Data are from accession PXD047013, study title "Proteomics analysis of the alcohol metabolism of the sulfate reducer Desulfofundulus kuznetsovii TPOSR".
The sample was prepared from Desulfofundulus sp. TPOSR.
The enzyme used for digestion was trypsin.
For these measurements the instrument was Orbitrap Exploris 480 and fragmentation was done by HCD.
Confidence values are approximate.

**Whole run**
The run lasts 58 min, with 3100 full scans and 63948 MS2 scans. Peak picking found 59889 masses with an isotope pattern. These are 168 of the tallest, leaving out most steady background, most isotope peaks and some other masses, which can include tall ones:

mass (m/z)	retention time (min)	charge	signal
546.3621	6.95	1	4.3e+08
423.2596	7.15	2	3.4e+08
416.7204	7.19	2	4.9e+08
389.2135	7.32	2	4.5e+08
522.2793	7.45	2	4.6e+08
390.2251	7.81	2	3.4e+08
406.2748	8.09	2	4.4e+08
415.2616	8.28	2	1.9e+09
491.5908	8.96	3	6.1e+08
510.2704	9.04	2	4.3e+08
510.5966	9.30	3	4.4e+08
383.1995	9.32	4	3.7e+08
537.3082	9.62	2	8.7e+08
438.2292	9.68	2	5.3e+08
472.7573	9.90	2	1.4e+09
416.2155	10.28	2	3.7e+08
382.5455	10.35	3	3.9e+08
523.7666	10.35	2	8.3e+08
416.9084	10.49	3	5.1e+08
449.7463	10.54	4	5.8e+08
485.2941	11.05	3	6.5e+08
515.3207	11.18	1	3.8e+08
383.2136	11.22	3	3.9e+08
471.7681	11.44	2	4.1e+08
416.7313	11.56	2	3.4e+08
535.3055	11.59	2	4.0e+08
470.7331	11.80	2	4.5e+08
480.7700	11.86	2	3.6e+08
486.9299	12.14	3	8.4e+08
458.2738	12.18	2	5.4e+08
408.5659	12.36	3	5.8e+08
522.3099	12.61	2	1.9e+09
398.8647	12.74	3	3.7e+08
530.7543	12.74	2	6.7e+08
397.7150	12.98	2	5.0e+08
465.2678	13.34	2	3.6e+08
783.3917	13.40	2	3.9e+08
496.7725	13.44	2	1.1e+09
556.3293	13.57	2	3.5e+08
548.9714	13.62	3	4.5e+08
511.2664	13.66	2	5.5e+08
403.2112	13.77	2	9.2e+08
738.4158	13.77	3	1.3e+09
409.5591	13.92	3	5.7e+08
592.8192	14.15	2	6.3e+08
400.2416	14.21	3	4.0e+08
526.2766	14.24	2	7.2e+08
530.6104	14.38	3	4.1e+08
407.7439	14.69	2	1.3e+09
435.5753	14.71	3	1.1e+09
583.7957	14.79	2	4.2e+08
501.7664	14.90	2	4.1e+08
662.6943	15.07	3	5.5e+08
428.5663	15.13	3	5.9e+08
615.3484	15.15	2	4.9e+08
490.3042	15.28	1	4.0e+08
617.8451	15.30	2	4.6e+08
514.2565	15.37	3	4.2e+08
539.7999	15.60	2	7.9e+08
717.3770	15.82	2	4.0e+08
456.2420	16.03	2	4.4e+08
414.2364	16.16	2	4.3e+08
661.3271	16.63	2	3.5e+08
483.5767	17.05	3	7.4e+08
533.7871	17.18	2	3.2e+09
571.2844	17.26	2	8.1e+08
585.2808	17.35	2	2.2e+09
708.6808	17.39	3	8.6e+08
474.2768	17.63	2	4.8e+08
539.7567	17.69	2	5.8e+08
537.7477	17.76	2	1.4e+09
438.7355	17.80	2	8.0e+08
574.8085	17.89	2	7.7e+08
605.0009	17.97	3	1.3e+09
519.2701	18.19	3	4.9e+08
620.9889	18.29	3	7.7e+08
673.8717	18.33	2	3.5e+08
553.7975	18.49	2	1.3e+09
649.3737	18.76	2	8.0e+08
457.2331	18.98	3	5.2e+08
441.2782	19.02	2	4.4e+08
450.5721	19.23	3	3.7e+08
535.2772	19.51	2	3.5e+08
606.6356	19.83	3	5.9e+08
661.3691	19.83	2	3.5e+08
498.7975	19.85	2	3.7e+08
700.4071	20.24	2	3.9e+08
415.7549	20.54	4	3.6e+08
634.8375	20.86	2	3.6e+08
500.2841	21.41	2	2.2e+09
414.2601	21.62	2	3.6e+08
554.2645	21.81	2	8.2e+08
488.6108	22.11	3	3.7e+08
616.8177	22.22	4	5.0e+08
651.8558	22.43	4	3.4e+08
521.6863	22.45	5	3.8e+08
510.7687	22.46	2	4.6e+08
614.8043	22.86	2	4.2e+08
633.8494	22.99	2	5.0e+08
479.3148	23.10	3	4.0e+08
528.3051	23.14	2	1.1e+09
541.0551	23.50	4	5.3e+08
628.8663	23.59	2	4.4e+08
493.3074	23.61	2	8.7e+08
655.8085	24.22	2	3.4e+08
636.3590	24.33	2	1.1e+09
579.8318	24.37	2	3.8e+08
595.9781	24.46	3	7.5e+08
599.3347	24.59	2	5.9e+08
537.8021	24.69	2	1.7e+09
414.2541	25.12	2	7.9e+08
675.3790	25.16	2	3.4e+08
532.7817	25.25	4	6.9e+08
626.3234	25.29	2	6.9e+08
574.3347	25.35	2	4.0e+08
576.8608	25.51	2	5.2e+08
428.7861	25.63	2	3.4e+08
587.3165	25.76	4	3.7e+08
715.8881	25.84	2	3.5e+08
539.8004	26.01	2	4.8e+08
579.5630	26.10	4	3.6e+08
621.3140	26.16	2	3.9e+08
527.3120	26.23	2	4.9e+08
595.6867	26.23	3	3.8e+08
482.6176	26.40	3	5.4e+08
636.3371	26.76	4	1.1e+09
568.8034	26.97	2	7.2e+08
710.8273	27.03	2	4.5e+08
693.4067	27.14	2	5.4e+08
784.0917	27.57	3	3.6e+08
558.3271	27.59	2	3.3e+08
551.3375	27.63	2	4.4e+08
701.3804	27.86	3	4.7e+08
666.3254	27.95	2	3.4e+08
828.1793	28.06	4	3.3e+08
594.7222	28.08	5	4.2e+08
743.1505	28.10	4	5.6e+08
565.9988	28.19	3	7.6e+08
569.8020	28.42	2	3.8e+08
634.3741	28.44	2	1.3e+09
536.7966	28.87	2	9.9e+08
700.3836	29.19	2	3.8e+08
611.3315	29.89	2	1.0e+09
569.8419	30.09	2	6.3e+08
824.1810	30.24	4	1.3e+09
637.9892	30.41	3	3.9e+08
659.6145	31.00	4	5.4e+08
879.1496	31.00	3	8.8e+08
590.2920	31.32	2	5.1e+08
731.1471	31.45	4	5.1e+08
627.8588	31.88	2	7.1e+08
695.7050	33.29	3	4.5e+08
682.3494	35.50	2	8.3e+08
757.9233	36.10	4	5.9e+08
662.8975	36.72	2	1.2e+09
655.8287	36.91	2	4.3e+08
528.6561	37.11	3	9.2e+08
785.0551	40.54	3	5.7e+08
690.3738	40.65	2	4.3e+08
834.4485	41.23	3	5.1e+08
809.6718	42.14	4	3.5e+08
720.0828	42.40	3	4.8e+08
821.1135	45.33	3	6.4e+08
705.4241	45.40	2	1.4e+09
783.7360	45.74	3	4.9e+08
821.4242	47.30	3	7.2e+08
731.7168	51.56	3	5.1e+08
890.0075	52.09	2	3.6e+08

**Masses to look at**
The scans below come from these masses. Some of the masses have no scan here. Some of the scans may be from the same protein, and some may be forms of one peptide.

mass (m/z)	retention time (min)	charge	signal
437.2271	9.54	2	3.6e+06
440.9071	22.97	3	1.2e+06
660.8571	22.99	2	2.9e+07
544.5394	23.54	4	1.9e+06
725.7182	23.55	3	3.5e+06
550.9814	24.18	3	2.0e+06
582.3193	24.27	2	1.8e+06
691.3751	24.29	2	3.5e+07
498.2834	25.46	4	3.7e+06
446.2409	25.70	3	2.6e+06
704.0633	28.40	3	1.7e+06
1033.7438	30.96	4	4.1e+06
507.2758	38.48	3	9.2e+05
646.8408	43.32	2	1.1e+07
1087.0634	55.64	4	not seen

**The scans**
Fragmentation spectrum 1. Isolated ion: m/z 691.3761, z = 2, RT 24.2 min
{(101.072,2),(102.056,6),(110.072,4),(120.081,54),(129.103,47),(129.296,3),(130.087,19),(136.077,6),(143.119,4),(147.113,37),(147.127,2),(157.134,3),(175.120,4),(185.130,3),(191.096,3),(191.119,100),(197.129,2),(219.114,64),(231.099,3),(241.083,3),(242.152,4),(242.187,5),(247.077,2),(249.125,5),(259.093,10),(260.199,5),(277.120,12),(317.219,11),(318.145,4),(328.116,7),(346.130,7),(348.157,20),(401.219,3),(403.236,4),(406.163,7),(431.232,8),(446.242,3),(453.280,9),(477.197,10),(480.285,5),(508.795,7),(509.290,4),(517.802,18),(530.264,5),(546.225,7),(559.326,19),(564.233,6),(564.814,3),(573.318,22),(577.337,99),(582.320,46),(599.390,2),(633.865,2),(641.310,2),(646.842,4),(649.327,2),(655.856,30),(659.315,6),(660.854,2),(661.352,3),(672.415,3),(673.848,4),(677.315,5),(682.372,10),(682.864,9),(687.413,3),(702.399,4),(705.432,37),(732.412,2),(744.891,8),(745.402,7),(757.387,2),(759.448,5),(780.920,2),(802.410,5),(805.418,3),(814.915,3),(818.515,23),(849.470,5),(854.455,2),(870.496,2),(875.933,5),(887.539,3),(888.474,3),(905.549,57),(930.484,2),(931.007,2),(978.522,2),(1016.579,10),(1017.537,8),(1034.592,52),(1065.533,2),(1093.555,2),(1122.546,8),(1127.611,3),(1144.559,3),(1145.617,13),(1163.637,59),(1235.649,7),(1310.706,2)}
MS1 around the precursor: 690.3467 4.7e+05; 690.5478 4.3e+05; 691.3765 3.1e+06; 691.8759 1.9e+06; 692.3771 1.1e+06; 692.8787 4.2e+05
ID: AFEESLKPYGIK (99%)
Peak identities: imm. E 102.056; imm. F 120.081; y1-H2O 129.103; y1-NH3 130.087; imm. Y 136.077; y1 147.113; a2 191.119; b2 219.114; int EE-CO 231.099; int EE-H2O 241.083; y2-H2O 242.187; int FE-CO 249.125; int EE 259.093; y2 260.199; int FE 277.120; y3 317.219; int PYG 318.145; b3 348.157; int FEE 406.163; int PYGI 431.232; int KPYG 446.242; y8^2 453.280; b4 477.197; y4 480.285; y9-H2O^2 508.795; y9-NH3^2 509.290; y9^2 517.802; b5-H2O 546.225; b5 564.233; y10-H2O^2 573.318; y5 577.337; y10^2 582.320; y11-H2O^2 646.842; a6 649.327; y11^2 655.856; b6-H2O 659.315; b6 677.315; prec-H2O^2 682.372; prec-NH3^2 682.864; y6 705.432; b7 805.418; y7 818.515; y8-H2O 887.539; y8 905.549; y9-H2O 1016.579; y9 1034.592; b9 1065.533; b10 1122.546; y10-H2O 1145.617; y10 1163.637; b11 1235.649; y11 1310.706

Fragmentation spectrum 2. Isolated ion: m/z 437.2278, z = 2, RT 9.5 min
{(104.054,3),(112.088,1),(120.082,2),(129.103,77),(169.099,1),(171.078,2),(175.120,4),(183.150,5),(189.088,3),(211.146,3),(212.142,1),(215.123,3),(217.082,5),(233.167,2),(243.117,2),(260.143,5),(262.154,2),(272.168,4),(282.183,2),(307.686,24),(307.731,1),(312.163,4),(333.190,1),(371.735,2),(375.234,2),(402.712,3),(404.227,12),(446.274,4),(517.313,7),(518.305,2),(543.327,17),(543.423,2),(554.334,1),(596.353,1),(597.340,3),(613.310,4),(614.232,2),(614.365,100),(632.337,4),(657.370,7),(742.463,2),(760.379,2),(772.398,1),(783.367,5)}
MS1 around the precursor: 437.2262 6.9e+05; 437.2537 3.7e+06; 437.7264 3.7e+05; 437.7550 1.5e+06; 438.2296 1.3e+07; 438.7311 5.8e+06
ID: TDNPAISR (90%)
Peak identities: imm. R-NH3 112.088; y1 175.120; a2 189.088; y4-NH3^2 215.123; b2 217.082; y2 262.154; y5^2 272.168; y3 375.234; y4 446.274; y5 543.327; y6 657.370; y7 772.398

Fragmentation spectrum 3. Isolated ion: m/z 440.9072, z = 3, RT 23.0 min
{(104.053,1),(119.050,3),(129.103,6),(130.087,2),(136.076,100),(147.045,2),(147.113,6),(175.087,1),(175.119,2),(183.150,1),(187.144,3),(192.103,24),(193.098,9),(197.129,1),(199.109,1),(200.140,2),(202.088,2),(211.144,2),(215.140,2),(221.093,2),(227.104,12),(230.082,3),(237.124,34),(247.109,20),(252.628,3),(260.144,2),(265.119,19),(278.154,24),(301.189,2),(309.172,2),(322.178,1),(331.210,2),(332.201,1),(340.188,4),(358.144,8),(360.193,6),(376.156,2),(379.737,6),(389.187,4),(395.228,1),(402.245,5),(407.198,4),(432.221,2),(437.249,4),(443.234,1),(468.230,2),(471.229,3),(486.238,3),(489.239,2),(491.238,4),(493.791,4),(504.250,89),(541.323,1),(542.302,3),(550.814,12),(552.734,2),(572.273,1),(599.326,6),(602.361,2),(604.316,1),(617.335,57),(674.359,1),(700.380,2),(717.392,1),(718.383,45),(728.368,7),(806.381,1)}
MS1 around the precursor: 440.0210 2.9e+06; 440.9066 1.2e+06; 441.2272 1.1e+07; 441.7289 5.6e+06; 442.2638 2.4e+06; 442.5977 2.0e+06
ID: unassigned

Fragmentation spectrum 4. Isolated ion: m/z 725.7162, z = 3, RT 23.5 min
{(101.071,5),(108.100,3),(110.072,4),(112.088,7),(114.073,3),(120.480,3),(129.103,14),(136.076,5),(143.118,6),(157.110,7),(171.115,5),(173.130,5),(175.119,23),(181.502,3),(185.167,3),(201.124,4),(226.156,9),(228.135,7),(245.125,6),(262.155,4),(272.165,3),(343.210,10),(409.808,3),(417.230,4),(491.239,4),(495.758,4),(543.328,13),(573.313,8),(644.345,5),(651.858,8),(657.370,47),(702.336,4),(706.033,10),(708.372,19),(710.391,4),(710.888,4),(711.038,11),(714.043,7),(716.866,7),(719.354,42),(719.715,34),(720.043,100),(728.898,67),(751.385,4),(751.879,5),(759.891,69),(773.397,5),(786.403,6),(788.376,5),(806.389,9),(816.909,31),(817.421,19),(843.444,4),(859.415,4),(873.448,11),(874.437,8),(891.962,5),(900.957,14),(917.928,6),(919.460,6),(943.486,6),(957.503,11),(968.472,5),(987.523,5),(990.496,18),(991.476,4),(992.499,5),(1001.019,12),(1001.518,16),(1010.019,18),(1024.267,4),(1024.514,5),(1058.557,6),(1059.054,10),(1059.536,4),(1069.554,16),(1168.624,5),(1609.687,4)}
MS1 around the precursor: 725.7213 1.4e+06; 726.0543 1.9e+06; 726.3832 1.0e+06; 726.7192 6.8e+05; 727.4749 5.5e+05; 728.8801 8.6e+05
Compared with scan 2, the neutral mass is about 1301.69 Da heavier. Shared peaks include that scan's y1, y2, y5, y5^2 and y6.
ID: RGYNIDSLAVGRTDNPAISR (99%)
Peak identities: imm. R-NH3 112.088; imm. Y 136.076; int AV-CO 143.118; y1-H2O 157.110; int AV 171.115; int SL-CO 173.130; y1 175.119; int SL 201.124; int NI 228.135; y2-NH3 245.125; y2 262.155; y5^2 272.165; b4 491.239; b9^2 495.758; y5 543.328; b12^2 651.858; y6 657.370; b6-NH3 702.336; b6 719.354; prec-H2O^3 719.715; prec-NH3^3 720.043; y14^2 728.898; b14-NH3^2 751.385; b14^2 759.891; y15^2 786.403; b7-H2O 788.376; b7 806.389; b15^2 816.909; y8 873.448; b17-H2O^2 891.962; b17^2 900.957; b8 919.460; b18^2 957.503; b9 990.496; b19-NH3^2 992.499; b19^2 1001.019; y19-NH3^2 1001.518; y19^2 1010.019; y10-NH3 1069.554; y11-NH3 1168.624

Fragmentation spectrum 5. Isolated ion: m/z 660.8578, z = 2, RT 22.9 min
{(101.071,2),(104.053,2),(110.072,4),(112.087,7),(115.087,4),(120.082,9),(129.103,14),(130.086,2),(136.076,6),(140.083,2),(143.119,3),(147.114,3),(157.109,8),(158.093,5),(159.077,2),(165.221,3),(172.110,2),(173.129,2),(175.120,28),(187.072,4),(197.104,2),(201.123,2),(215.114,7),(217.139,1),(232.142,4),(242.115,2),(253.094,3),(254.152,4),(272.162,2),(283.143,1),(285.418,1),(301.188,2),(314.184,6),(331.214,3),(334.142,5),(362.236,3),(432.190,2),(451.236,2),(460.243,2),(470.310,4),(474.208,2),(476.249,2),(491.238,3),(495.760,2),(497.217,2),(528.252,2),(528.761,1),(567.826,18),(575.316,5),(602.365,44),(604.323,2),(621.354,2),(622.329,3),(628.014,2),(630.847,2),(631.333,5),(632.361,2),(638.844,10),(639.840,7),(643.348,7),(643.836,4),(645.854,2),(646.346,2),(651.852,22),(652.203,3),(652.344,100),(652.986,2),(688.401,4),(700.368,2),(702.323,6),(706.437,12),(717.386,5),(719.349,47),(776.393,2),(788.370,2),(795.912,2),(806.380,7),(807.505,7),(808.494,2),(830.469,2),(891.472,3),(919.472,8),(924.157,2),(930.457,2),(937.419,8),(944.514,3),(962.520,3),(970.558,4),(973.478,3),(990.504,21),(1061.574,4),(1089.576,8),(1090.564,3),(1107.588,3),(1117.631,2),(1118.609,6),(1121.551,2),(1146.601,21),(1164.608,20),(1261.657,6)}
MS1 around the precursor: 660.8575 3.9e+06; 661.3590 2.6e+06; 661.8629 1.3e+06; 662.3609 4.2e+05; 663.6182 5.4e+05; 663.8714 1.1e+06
Relative to scan 4, the neutral mass is about 854.43 Da lighter. Recurring here: scan 4's b4, b6, b7, b8, b9, b9^2 and y1.
ID: RGYNIDSLAVGR (99%)
Peak identities: imm. R-NH3 112.087; imm. Y 136.076; y1-H2O 157.109; y1-NH3 158.093; int SL-CO 173.129; y1 175.120; b2-NH3 197.104; int SL 201.123; y2-NH3 215.114; y2 232.142; int SLA-H2O 254.152; int SLA 272.162; y3-NH3 314.184; y3 331.214; b8-H2O^2 451.236; b8^2 460.243; b4-NH3 474.208; b4 491.238; b9^2 495.760; y6 602.365; b5 604.323; prec-H2O^2 651.852; prec-NH3^2 652.344; y7-NH3 700.368; b6-NH3 702.323; y7 717.386; b6 719.349; b7-H2O 788.370; b7 806.380; y8 830.469; a8 891.472; b8 919.472; y9 944.514; b9-NH3 973.478; b9 990.504; a10 1061.574; b10 1089.576; y10-NH3 1090.564; y10 1107.588; b11 1146.601; y11 1164.608

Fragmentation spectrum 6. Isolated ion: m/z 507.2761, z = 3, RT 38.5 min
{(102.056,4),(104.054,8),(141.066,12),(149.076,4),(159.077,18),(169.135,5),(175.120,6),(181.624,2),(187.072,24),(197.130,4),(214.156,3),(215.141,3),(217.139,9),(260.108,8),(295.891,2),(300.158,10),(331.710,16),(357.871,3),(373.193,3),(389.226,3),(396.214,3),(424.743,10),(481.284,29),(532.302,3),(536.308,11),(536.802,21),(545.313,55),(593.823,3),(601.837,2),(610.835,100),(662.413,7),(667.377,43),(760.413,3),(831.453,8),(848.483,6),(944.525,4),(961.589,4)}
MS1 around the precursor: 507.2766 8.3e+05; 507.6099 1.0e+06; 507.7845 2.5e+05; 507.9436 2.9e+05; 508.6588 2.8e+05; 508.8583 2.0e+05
ID: GEIMQIADIFRAR (99%)
Peak identities: imm. E 102.056; imm. M 104.054; a2 159.077; y1 175.120; b2 187.072; int MQ 260.108; b3 300.158; y5^2 331.710; int IMQ 373.193; y6^2 389.226; y7^2 424.743; y8^2 481.284; y4-NH3 532.302; y9-H2O^2 536.308; y9-NH3^2 536.802; y9^2 545.313; y10-H2O^2 601.837; y10^2 610.835; y5 662.413; y11^2 667.377; y6-NH3 760.413; y7-NH3 831.453; y7 848.483

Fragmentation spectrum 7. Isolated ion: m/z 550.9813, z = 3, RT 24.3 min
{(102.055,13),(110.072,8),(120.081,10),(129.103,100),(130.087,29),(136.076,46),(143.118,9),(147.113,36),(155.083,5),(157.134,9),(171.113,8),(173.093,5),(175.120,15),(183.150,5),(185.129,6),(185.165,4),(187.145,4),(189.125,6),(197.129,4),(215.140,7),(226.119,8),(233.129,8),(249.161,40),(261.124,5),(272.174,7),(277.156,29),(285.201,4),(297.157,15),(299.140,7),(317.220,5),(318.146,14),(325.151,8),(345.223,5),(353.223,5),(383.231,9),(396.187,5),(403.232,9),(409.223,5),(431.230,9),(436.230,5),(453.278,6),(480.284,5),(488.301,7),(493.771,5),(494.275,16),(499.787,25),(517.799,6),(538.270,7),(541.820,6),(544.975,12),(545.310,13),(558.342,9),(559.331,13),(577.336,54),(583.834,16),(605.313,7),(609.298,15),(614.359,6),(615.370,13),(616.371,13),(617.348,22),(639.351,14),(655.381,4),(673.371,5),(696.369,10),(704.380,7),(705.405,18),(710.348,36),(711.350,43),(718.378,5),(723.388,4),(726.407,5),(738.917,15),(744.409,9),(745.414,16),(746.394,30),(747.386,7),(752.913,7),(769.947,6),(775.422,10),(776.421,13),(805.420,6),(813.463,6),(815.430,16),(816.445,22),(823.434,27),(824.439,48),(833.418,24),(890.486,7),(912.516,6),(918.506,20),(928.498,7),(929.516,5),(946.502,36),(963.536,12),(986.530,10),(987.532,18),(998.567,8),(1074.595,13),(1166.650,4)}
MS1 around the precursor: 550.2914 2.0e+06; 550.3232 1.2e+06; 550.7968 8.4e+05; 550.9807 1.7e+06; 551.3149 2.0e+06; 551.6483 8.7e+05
Relative to scan 1, the neutral mass is about 269.18 Da heavier. Shared peaks include that scan's y1, y3, y4, y5, y8^2 and y9^2. Shifted by that mass: scan 1's b2 to 488.301 (b4 here), b3 to 617.348 (b5 here), b4 to 746.394 (b6 here), b5 to 833.418 (b7 here), b6 to 946.502 (b8 here).
ID: IRAFEESLKPYGIK (99%)
Peak identities: imm. E 102.055; imm. F 120.081; y1-H2O 129.103; y1-NH3 130.087; imm. Y 136.076; y1 147.113; y3 317.220; int PYG 318.146; y6^2 353.223; int PYGI 431.230; y8^2 453.278; y4 480.284; b4 488.301; y9^2 517.799; prec-H2O^3 544.975; prec-NH3^3 545.310; y5 577.336; b5 617.348; b12^2 696.369; b13-NH3^2 744.409; b6 746.394; b13^2 752.913; a7 805.420; b7 833.418; a8 918.506; b8-H2O 928.498; b8 946.502; b9 1074.595

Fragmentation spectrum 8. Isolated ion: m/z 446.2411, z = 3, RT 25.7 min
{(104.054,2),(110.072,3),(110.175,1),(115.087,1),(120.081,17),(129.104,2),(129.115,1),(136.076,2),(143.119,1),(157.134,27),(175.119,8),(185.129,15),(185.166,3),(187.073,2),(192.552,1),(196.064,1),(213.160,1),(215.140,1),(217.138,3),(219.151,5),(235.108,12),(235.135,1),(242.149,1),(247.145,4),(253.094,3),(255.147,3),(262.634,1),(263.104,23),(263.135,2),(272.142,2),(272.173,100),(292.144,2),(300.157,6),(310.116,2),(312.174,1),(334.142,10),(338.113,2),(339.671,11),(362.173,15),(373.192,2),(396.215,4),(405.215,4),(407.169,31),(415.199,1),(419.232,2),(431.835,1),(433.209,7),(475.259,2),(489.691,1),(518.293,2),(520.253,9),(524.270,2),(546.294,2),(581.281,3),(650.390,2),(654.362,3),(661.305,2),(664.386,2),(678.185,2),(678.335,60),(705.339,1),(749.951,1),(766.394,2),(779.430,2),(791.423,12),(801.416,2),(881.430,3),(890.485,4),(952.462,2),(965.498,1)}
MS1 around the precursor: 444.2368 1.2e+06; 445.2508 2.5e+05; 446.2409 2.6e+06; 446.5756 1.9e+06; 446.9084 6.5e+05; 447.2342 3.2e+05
ID: LADFVLPGHDPR (99%)
Peak identities: imm. H 110.072; imm. F 120.081; imm. R 129.115; a2 157.134; y1 175.119; b2 185.129; int VL-CO 185.166; int AD 187.073; int VL 213.160; int FV-CO 219.151; int DF-CO 235.108; int FV 247.145; int HD 253.094; y2-NH3 255.147; y4^2 262.634; int DF 263.104; y2 272.173; int PGH 292.144; b3 300.157; int GHD 310.116; int ADF 334.142; y6^2 339.671; int DFV 362.173; y7^2 396.215; int PGHD 407.169; int ADFV 433.209; int DFVL 475.259; b10-H2O^2 524.270; b5 546.294; y5 581.281; y6-NH3 661.305; y6 678.335; y7 791.423; y8 890.485

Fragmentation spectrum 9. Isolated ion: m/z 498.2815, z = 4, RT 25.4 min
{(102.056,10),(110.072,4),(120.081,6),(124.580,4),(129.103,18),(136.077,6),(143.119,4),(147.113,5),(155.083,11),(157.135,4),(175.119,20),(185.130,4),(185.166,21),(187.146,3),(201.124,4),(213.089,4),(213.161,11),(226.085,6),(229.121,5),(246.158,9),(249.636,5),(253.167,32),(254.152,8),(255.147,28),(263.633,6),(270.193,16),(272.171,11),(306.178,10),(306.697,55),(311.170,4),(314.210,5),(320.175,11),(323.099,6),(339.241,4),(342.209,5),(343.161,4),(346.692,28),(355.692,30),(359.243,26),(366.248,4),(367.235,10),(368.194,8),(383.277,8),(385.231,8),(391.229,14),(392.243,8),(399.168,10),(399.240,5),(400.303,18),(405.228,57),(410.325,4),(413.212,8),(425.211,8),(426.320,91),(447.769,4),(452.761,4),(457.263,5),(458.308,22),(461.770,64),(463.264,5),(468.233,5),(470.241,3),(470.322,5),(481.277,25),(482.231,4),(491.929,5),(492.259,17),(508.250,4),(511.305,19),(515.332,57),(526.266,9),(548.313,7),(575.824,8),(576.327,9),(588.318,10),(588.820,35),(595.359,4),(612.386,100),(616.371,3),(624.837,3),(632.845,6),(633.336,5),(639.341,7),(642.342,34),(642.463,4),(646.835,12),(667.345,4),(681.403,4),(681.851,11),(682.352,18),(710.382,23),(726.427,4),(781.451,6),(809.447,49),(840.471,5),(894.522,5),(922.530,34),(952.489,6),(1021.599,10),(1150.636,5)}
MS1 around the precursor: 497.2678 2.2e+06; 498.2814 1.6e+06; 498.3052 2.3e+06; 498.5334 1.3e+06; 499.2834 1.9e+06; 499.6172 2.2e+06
ID: MRHTLAVLVENNPGVLAR (99%)
Peak identities: imm. E 102.056; imm. H 110.072; int PG 155.083; int LA-CO 157.135; y1 175.119; int LA 185.130; int VL-CO 185.166; int VE-CO 201.124; int VL 213.161; int VE 229.121; y2 246.158; int PGV 254.152; b4^2 263.633; y6^2 306.697; b5-H2O^2 311.170; b5^2 320.175; y3-NH3 342.209; int VEN 343.161; b6-H2O^2 346.692; b6^2 355.692; y3 359.243; int PGVL 367.235; int NPGV 368.194; b7^2 405.228; b3 425.211; b8-H2O^2 452.761; y4 458.308; b8^2 461.770; b4-H2O 508.250; b9^2 511.305; y5 515.332; b10^2 575.824; b10^2 13C 576.327; y6-NH3 595.359; y6 612.386; b11^2 632.845; b5 639.341; b6 710.382; y7 726.427; a7 781.451; b7 809.447; y8 840.471; b8 922.530; y9-NH3 952.489; b9 1021.599; b10 1150.636

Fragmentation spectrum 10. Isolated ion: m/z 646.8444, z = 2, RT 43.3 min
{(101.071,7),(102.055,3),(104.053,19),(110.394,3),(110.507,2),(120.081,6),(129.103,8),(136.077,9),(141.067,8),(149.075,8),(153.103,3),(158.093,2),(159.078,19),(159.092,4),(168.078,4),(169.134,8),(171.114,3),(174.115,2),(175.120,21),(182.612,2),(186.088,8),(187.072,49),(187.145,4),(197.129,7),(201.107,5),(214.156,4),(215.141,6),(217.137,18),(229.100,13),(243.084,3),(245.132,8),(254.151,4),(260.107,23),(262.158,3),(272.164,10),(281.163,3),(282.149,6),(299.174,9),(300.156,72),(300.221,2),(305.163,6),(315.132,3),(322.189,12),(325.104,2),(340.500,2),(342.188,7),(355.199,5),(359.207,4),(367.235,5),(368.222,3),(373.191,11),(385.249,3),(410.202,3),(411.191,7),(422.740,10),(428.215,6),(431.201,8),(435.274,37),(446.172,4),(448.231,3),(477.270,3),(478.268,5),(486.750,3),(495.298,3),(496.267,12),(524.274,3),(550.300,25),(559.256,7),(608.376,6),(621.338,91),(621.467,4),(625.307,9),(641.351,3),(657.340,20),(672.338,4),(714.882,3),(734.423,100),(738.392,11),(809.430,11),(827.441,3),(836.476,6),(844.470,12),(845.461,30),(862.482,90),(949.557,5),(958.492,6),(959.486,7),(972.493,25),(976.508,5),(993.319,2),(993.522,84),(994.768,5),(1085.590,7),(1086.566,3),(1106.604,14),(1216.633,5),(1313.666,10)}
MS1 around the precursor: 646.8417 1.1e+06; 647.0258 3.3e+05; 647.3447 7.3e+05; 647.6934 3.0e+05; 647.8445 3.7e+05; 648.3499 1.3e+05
Relative to scan 6, the neutral mass is about 227.13 Da lighter. Recurring here: that scan's b2, b3 and y1. Shifted by that mass: scan 6's y5 to 435.274 (y3 here), y7 to 621.338 (y5 here).
ID: GEIMQIADIFR (90%)
Peak identities: imm. Q 101.071; imm. E 102.055; imm. M 104.053; imm. F 120.081; y1-NH3 158.093; a2 159.078; y1 175.120; b2 187.072; int IM-CO 217.137; int IM 245.132; int MQ 260.107; a3 272.164; b3-H2O 282.149; b3 300.156; y2-NH3 305.163; y2 322.189; int IMQ 373.191; y7-H2O^2 422.740; int QIAD 428.215; b4 431.201; y3 435.274; y4 550.300; b5 559.256; y5 621.338; b6 672.338; y6 734.423; y7-H2O 844.470; y7-NH3 845.461; y7 862.482; y8 993.522; y9 1106.604

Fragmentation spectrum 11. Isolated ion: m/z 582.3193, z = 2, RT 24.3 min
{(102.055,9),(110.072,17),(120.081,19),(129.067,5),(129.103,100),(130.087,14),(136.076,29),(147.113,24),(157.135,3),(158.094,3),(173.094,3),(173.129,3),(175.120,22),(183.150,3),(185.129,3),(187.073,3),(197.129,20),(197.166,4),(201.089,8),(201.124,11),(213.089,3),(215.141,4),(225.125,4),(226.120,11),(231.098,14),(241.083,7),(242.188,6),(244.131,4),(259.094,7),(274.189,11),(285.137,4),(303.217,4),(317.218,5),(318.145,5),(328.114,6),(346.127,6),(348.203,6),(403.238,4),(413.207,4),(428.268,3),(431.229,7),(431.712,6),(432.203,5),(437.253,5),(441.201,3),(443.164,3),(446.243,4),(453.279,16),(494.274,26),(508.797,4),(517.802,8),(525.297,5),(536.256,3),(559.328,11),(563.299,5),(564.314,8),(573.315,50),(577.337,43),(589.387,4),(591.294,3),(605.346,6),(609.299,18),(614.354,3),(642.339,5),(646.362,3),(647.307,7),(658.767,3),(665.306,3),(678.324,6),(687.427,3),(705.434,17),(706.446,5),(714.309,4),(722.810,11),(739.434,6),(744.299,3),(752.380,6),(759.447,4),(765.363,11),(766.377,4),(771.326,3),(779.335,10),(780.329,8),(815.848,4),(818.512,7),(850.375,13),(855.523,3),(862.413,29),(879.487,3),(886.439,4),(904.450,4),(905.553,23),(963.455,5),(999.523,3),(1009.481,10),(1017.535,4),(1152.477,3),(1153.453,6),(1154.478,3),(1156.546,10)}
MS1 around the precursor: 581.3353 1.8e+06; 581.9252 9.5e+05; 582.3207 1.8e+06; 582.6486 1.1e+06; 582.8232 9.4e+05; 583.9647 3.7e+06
Against scan 1, this peptide measures about 218.11 Da lighter. The peaks in common include scan 1's y1, y3, y5, y6, y7, y8, y8^2 and y9^2. Shifted by that mass: that scan's b5 to 346.127 (b3 here), b10 to 904.450 (b8 here), b11 to 1017.535 (b9 here).
ID: EESLKPYGIK (99%)
Peak identities: a1 102.055; y1-H2O 129.103; y1-NH3 130.087; imm. Y 136.076; y1 147.113; a2 231.098; b2-H2O 241.083; y2-H2O 242.188; b2 259.094; y3 317.218; int PYG 318.145; b3-H2O 328.114; b3 346.127; int PYGI 431.229; b4-H2O 441.201; int KPYG 446.243; y8^2 453.279; y9-H2O^2 508.797; y9^2 517.802; prec-H2O^2 573.315; y5 577.337; y6 705.434; y7 818.512; b8-H2O 886.439; b8 904.450; y8 905.553; b9-H2O 999.523; b9 1017.535

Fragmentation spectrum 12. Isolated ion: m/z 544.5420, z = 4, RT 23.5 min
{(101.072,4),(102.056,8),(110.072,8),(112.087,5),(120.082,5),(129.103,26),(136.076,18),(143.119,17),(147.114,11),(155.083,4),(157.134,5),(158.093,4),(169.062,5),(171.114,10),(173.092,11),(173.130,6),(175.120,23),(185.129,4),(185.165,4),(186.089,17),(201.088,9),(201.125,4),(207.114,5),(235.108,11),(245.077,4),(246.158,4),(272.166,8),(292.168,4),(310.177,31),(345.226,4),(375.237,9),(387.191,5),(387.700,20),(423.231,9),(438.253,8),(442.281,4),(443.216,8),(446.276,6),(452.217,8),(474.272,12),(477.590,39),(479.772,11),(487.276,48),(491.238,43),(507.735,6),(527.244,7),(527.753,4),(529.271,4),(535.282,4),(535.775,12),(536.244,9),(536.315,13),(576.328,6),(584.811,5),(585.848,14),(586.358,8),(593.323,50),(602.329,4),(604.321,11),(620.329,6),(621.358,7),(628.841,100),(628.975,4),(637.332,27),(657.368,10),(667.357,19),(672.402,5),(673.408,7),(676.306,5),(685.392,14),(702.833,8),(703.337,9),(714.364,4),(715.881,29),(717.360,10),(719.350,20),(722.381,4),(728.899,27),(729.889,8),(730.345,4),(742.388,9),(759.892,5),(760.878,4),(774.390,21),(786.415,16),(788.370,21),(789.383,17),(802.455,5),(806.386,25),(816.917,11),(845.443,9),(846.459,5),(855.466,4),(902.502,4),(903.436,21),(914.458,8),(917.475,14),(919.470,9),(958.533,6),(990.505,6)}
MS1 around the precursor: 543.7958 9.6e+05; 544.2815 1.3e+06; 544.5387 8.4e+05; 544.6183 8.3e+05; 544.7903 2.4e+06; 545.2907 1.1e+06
Same neutral mass as scan 4, at another charge and at about the same time. The peaks in common include scan 4's b9, b14^2, b15^2, y1, y5^2, y6, y14^2 and y15^2.
ID: RGYNIDSLAVGRTDNPAISR (99%)
Peak identities: imm. R-NH3 112.087; imm. Y 136.076; y1-NH3 158.093; y1 175.120; y5^2 272.166; y3 375.237; int DSLA 387.191; y4 446.276; b4 491.238; y10-NH3^2 535.282; a5 576.328; y11-NH3^2 584.811; y11^2 593.323; b5 604.321; y12-NH3^2 620.329; y12^2 628.841; y6 657.368; y13^2 685.392; b6 719.350; y14^2 728.899; b14^2 759.892; y15^2 786.415; b7-H2O 788.370; b7 806.386; b15^2 816.917; b8 919.470; b9 990.505

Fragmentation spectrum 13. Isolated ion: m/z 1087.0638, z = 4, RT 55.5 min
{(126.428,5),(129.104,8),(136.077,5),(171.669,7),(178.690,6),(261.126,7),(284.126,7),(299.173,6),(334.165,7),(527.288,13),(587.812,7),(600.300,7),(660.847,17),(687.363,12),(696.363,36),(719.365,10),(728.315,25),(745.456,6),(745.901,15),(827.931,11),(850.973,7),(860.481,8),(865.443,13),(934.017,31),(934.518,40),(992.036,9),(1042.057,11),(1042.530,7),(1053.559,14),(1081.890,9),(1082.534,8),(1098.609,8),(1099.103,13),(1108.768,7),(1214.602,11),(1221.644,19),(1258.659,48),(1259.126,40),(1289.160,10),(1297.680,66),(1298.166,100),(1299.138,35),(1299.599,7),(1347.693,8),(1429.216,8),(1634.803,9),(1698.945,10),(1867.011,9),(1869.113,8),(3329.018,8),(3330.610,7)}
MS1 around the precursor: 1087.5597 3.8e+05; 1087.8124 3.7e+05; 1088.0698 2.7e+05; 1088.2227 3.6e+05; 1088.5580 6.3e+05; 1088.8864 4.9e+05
ID: unidentified

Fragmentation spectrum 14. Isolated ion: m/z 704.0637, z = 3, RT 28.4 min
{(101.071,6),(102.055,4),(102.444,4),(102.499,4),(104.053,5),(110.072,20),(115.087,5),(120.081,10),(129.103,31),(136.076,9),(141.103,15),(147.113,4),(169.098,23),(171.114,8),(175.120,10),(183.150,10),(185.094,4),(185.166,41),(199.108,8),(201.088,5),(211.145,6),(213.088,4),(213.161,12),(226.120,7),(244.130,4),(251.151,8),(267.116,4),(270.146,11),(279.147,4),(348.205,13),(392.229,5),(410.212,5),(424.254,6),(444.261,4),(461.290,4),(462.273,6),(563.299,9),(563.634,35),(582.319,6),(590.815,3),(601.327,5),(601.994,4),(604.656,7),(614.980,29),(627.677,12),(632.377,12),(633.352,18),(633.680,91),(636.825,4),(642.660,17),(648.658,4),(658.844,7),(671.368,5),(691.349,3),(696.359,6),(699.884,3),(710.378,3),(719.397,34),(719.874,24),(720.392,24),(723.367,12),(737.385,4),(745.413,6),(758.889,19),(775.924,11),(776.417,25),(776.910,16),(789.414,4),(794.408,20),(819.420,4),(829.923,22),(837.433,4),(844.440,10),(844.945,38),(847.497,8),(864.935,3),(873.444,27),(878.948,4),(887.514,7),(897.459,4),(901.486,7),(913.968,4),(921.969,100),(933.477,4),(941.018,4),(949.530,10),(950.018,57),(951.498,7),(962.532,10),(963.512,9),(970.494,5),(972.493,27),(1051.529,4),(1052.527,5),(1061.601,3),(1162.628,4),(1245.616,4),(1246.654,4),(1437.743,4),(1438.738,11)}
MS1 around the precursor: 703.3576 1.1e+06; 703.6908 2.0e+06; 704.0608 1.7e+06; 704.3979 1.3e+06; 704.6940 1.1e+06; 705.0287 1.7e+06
ID: VIPLHLGSMTVDKSGLTSVR (99%)
Peak identities: imm. M 104.053; imm. H 110.072; y1 175.120; a2 185.166; b2 213.161; y8^2 424.254; y4-H2O 444.261; y4 462.273; y6 632.377; y14-H2O^2 710.378; y7 719.397; y15^2 775.924; y16^2 844.440; y8 847.497; y18^2 949.530; y9 962.532; y10 1061.601; y11 1162.628; y14 1437.743

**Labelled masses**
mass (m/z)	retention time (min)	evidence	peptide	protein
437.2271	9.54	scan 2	TDNPAISR	Acetolactate synthase small subunit (A0A1M6E5A2)
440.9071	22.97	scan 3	unknown	-
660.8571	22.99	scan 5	RGYNIDSLAVGR	Acetolactate synthase small subunit (A0A1M6E5A2)
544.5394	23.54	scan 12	RGYNIDSLAVGRTDNPAISR	Acetolactate synthase small subunit (A0A1M6E5A2)
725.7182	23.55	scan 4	RGYNIDSLAVGRTDNPAISR	Acetolactate synthase small subunit (A0A1M6E5A2)
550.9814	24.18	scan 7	IRAFEESLKPYGIK	Acetolactate synthase small subunit (A0A1M6E5A2)
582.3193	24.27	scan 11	EESLKPYGIK	Acetolactate synthase small subunit (A0A1M6E5A2)
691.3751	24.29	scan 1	AFEESLKPYGIK	Acetolactate synthase small subunit (A0A1M6E5A2)
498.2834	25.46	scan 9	MRHTLAVLVENNPGVLAR	Acetolactate synthase small subunit (A0A1M6E5A2)
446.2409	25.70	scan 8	LADFVLPGHDPR	MBL fold metallo-hydrolase (A0A6N7ILA2)
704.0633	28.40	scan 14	VIPLHLGSMTVDKSGLTSVR	MBL fold metallo-hydrolase (A0A6N7ILA2)
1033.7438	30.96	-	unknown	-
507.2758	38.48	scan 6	GEIMQIADIFRAR	Acetolactate synthase small subunit (A0A1M6E5A2)
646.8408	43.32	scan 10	GEIMQIADIFR	Acetolactate synthase small subunit (A0A1M6E5A2)
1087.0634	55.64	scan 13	unknown	-

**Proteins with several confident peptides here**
- Scans 1, 2, 4, 5, 6, 7, 9, 10, 11 and 12: 9 peptides of Acetolactate synthase small subunit (SAMN02745219_01103, A0A1M6E5A2, Desulfofundulus thermosubterraneus). These scans cover residues 1-18, 26-45, 99-111 and 131-144 of its 172 residues.
- Scans 8 and 14: 2 peptides of MBL fold metallo-hydrolase (GFC01_00360, A0A6N7ILA2, Desulfofundulus thermobenzoicus). These scans cover residues 3-22 and 223-234 of its 243 residues.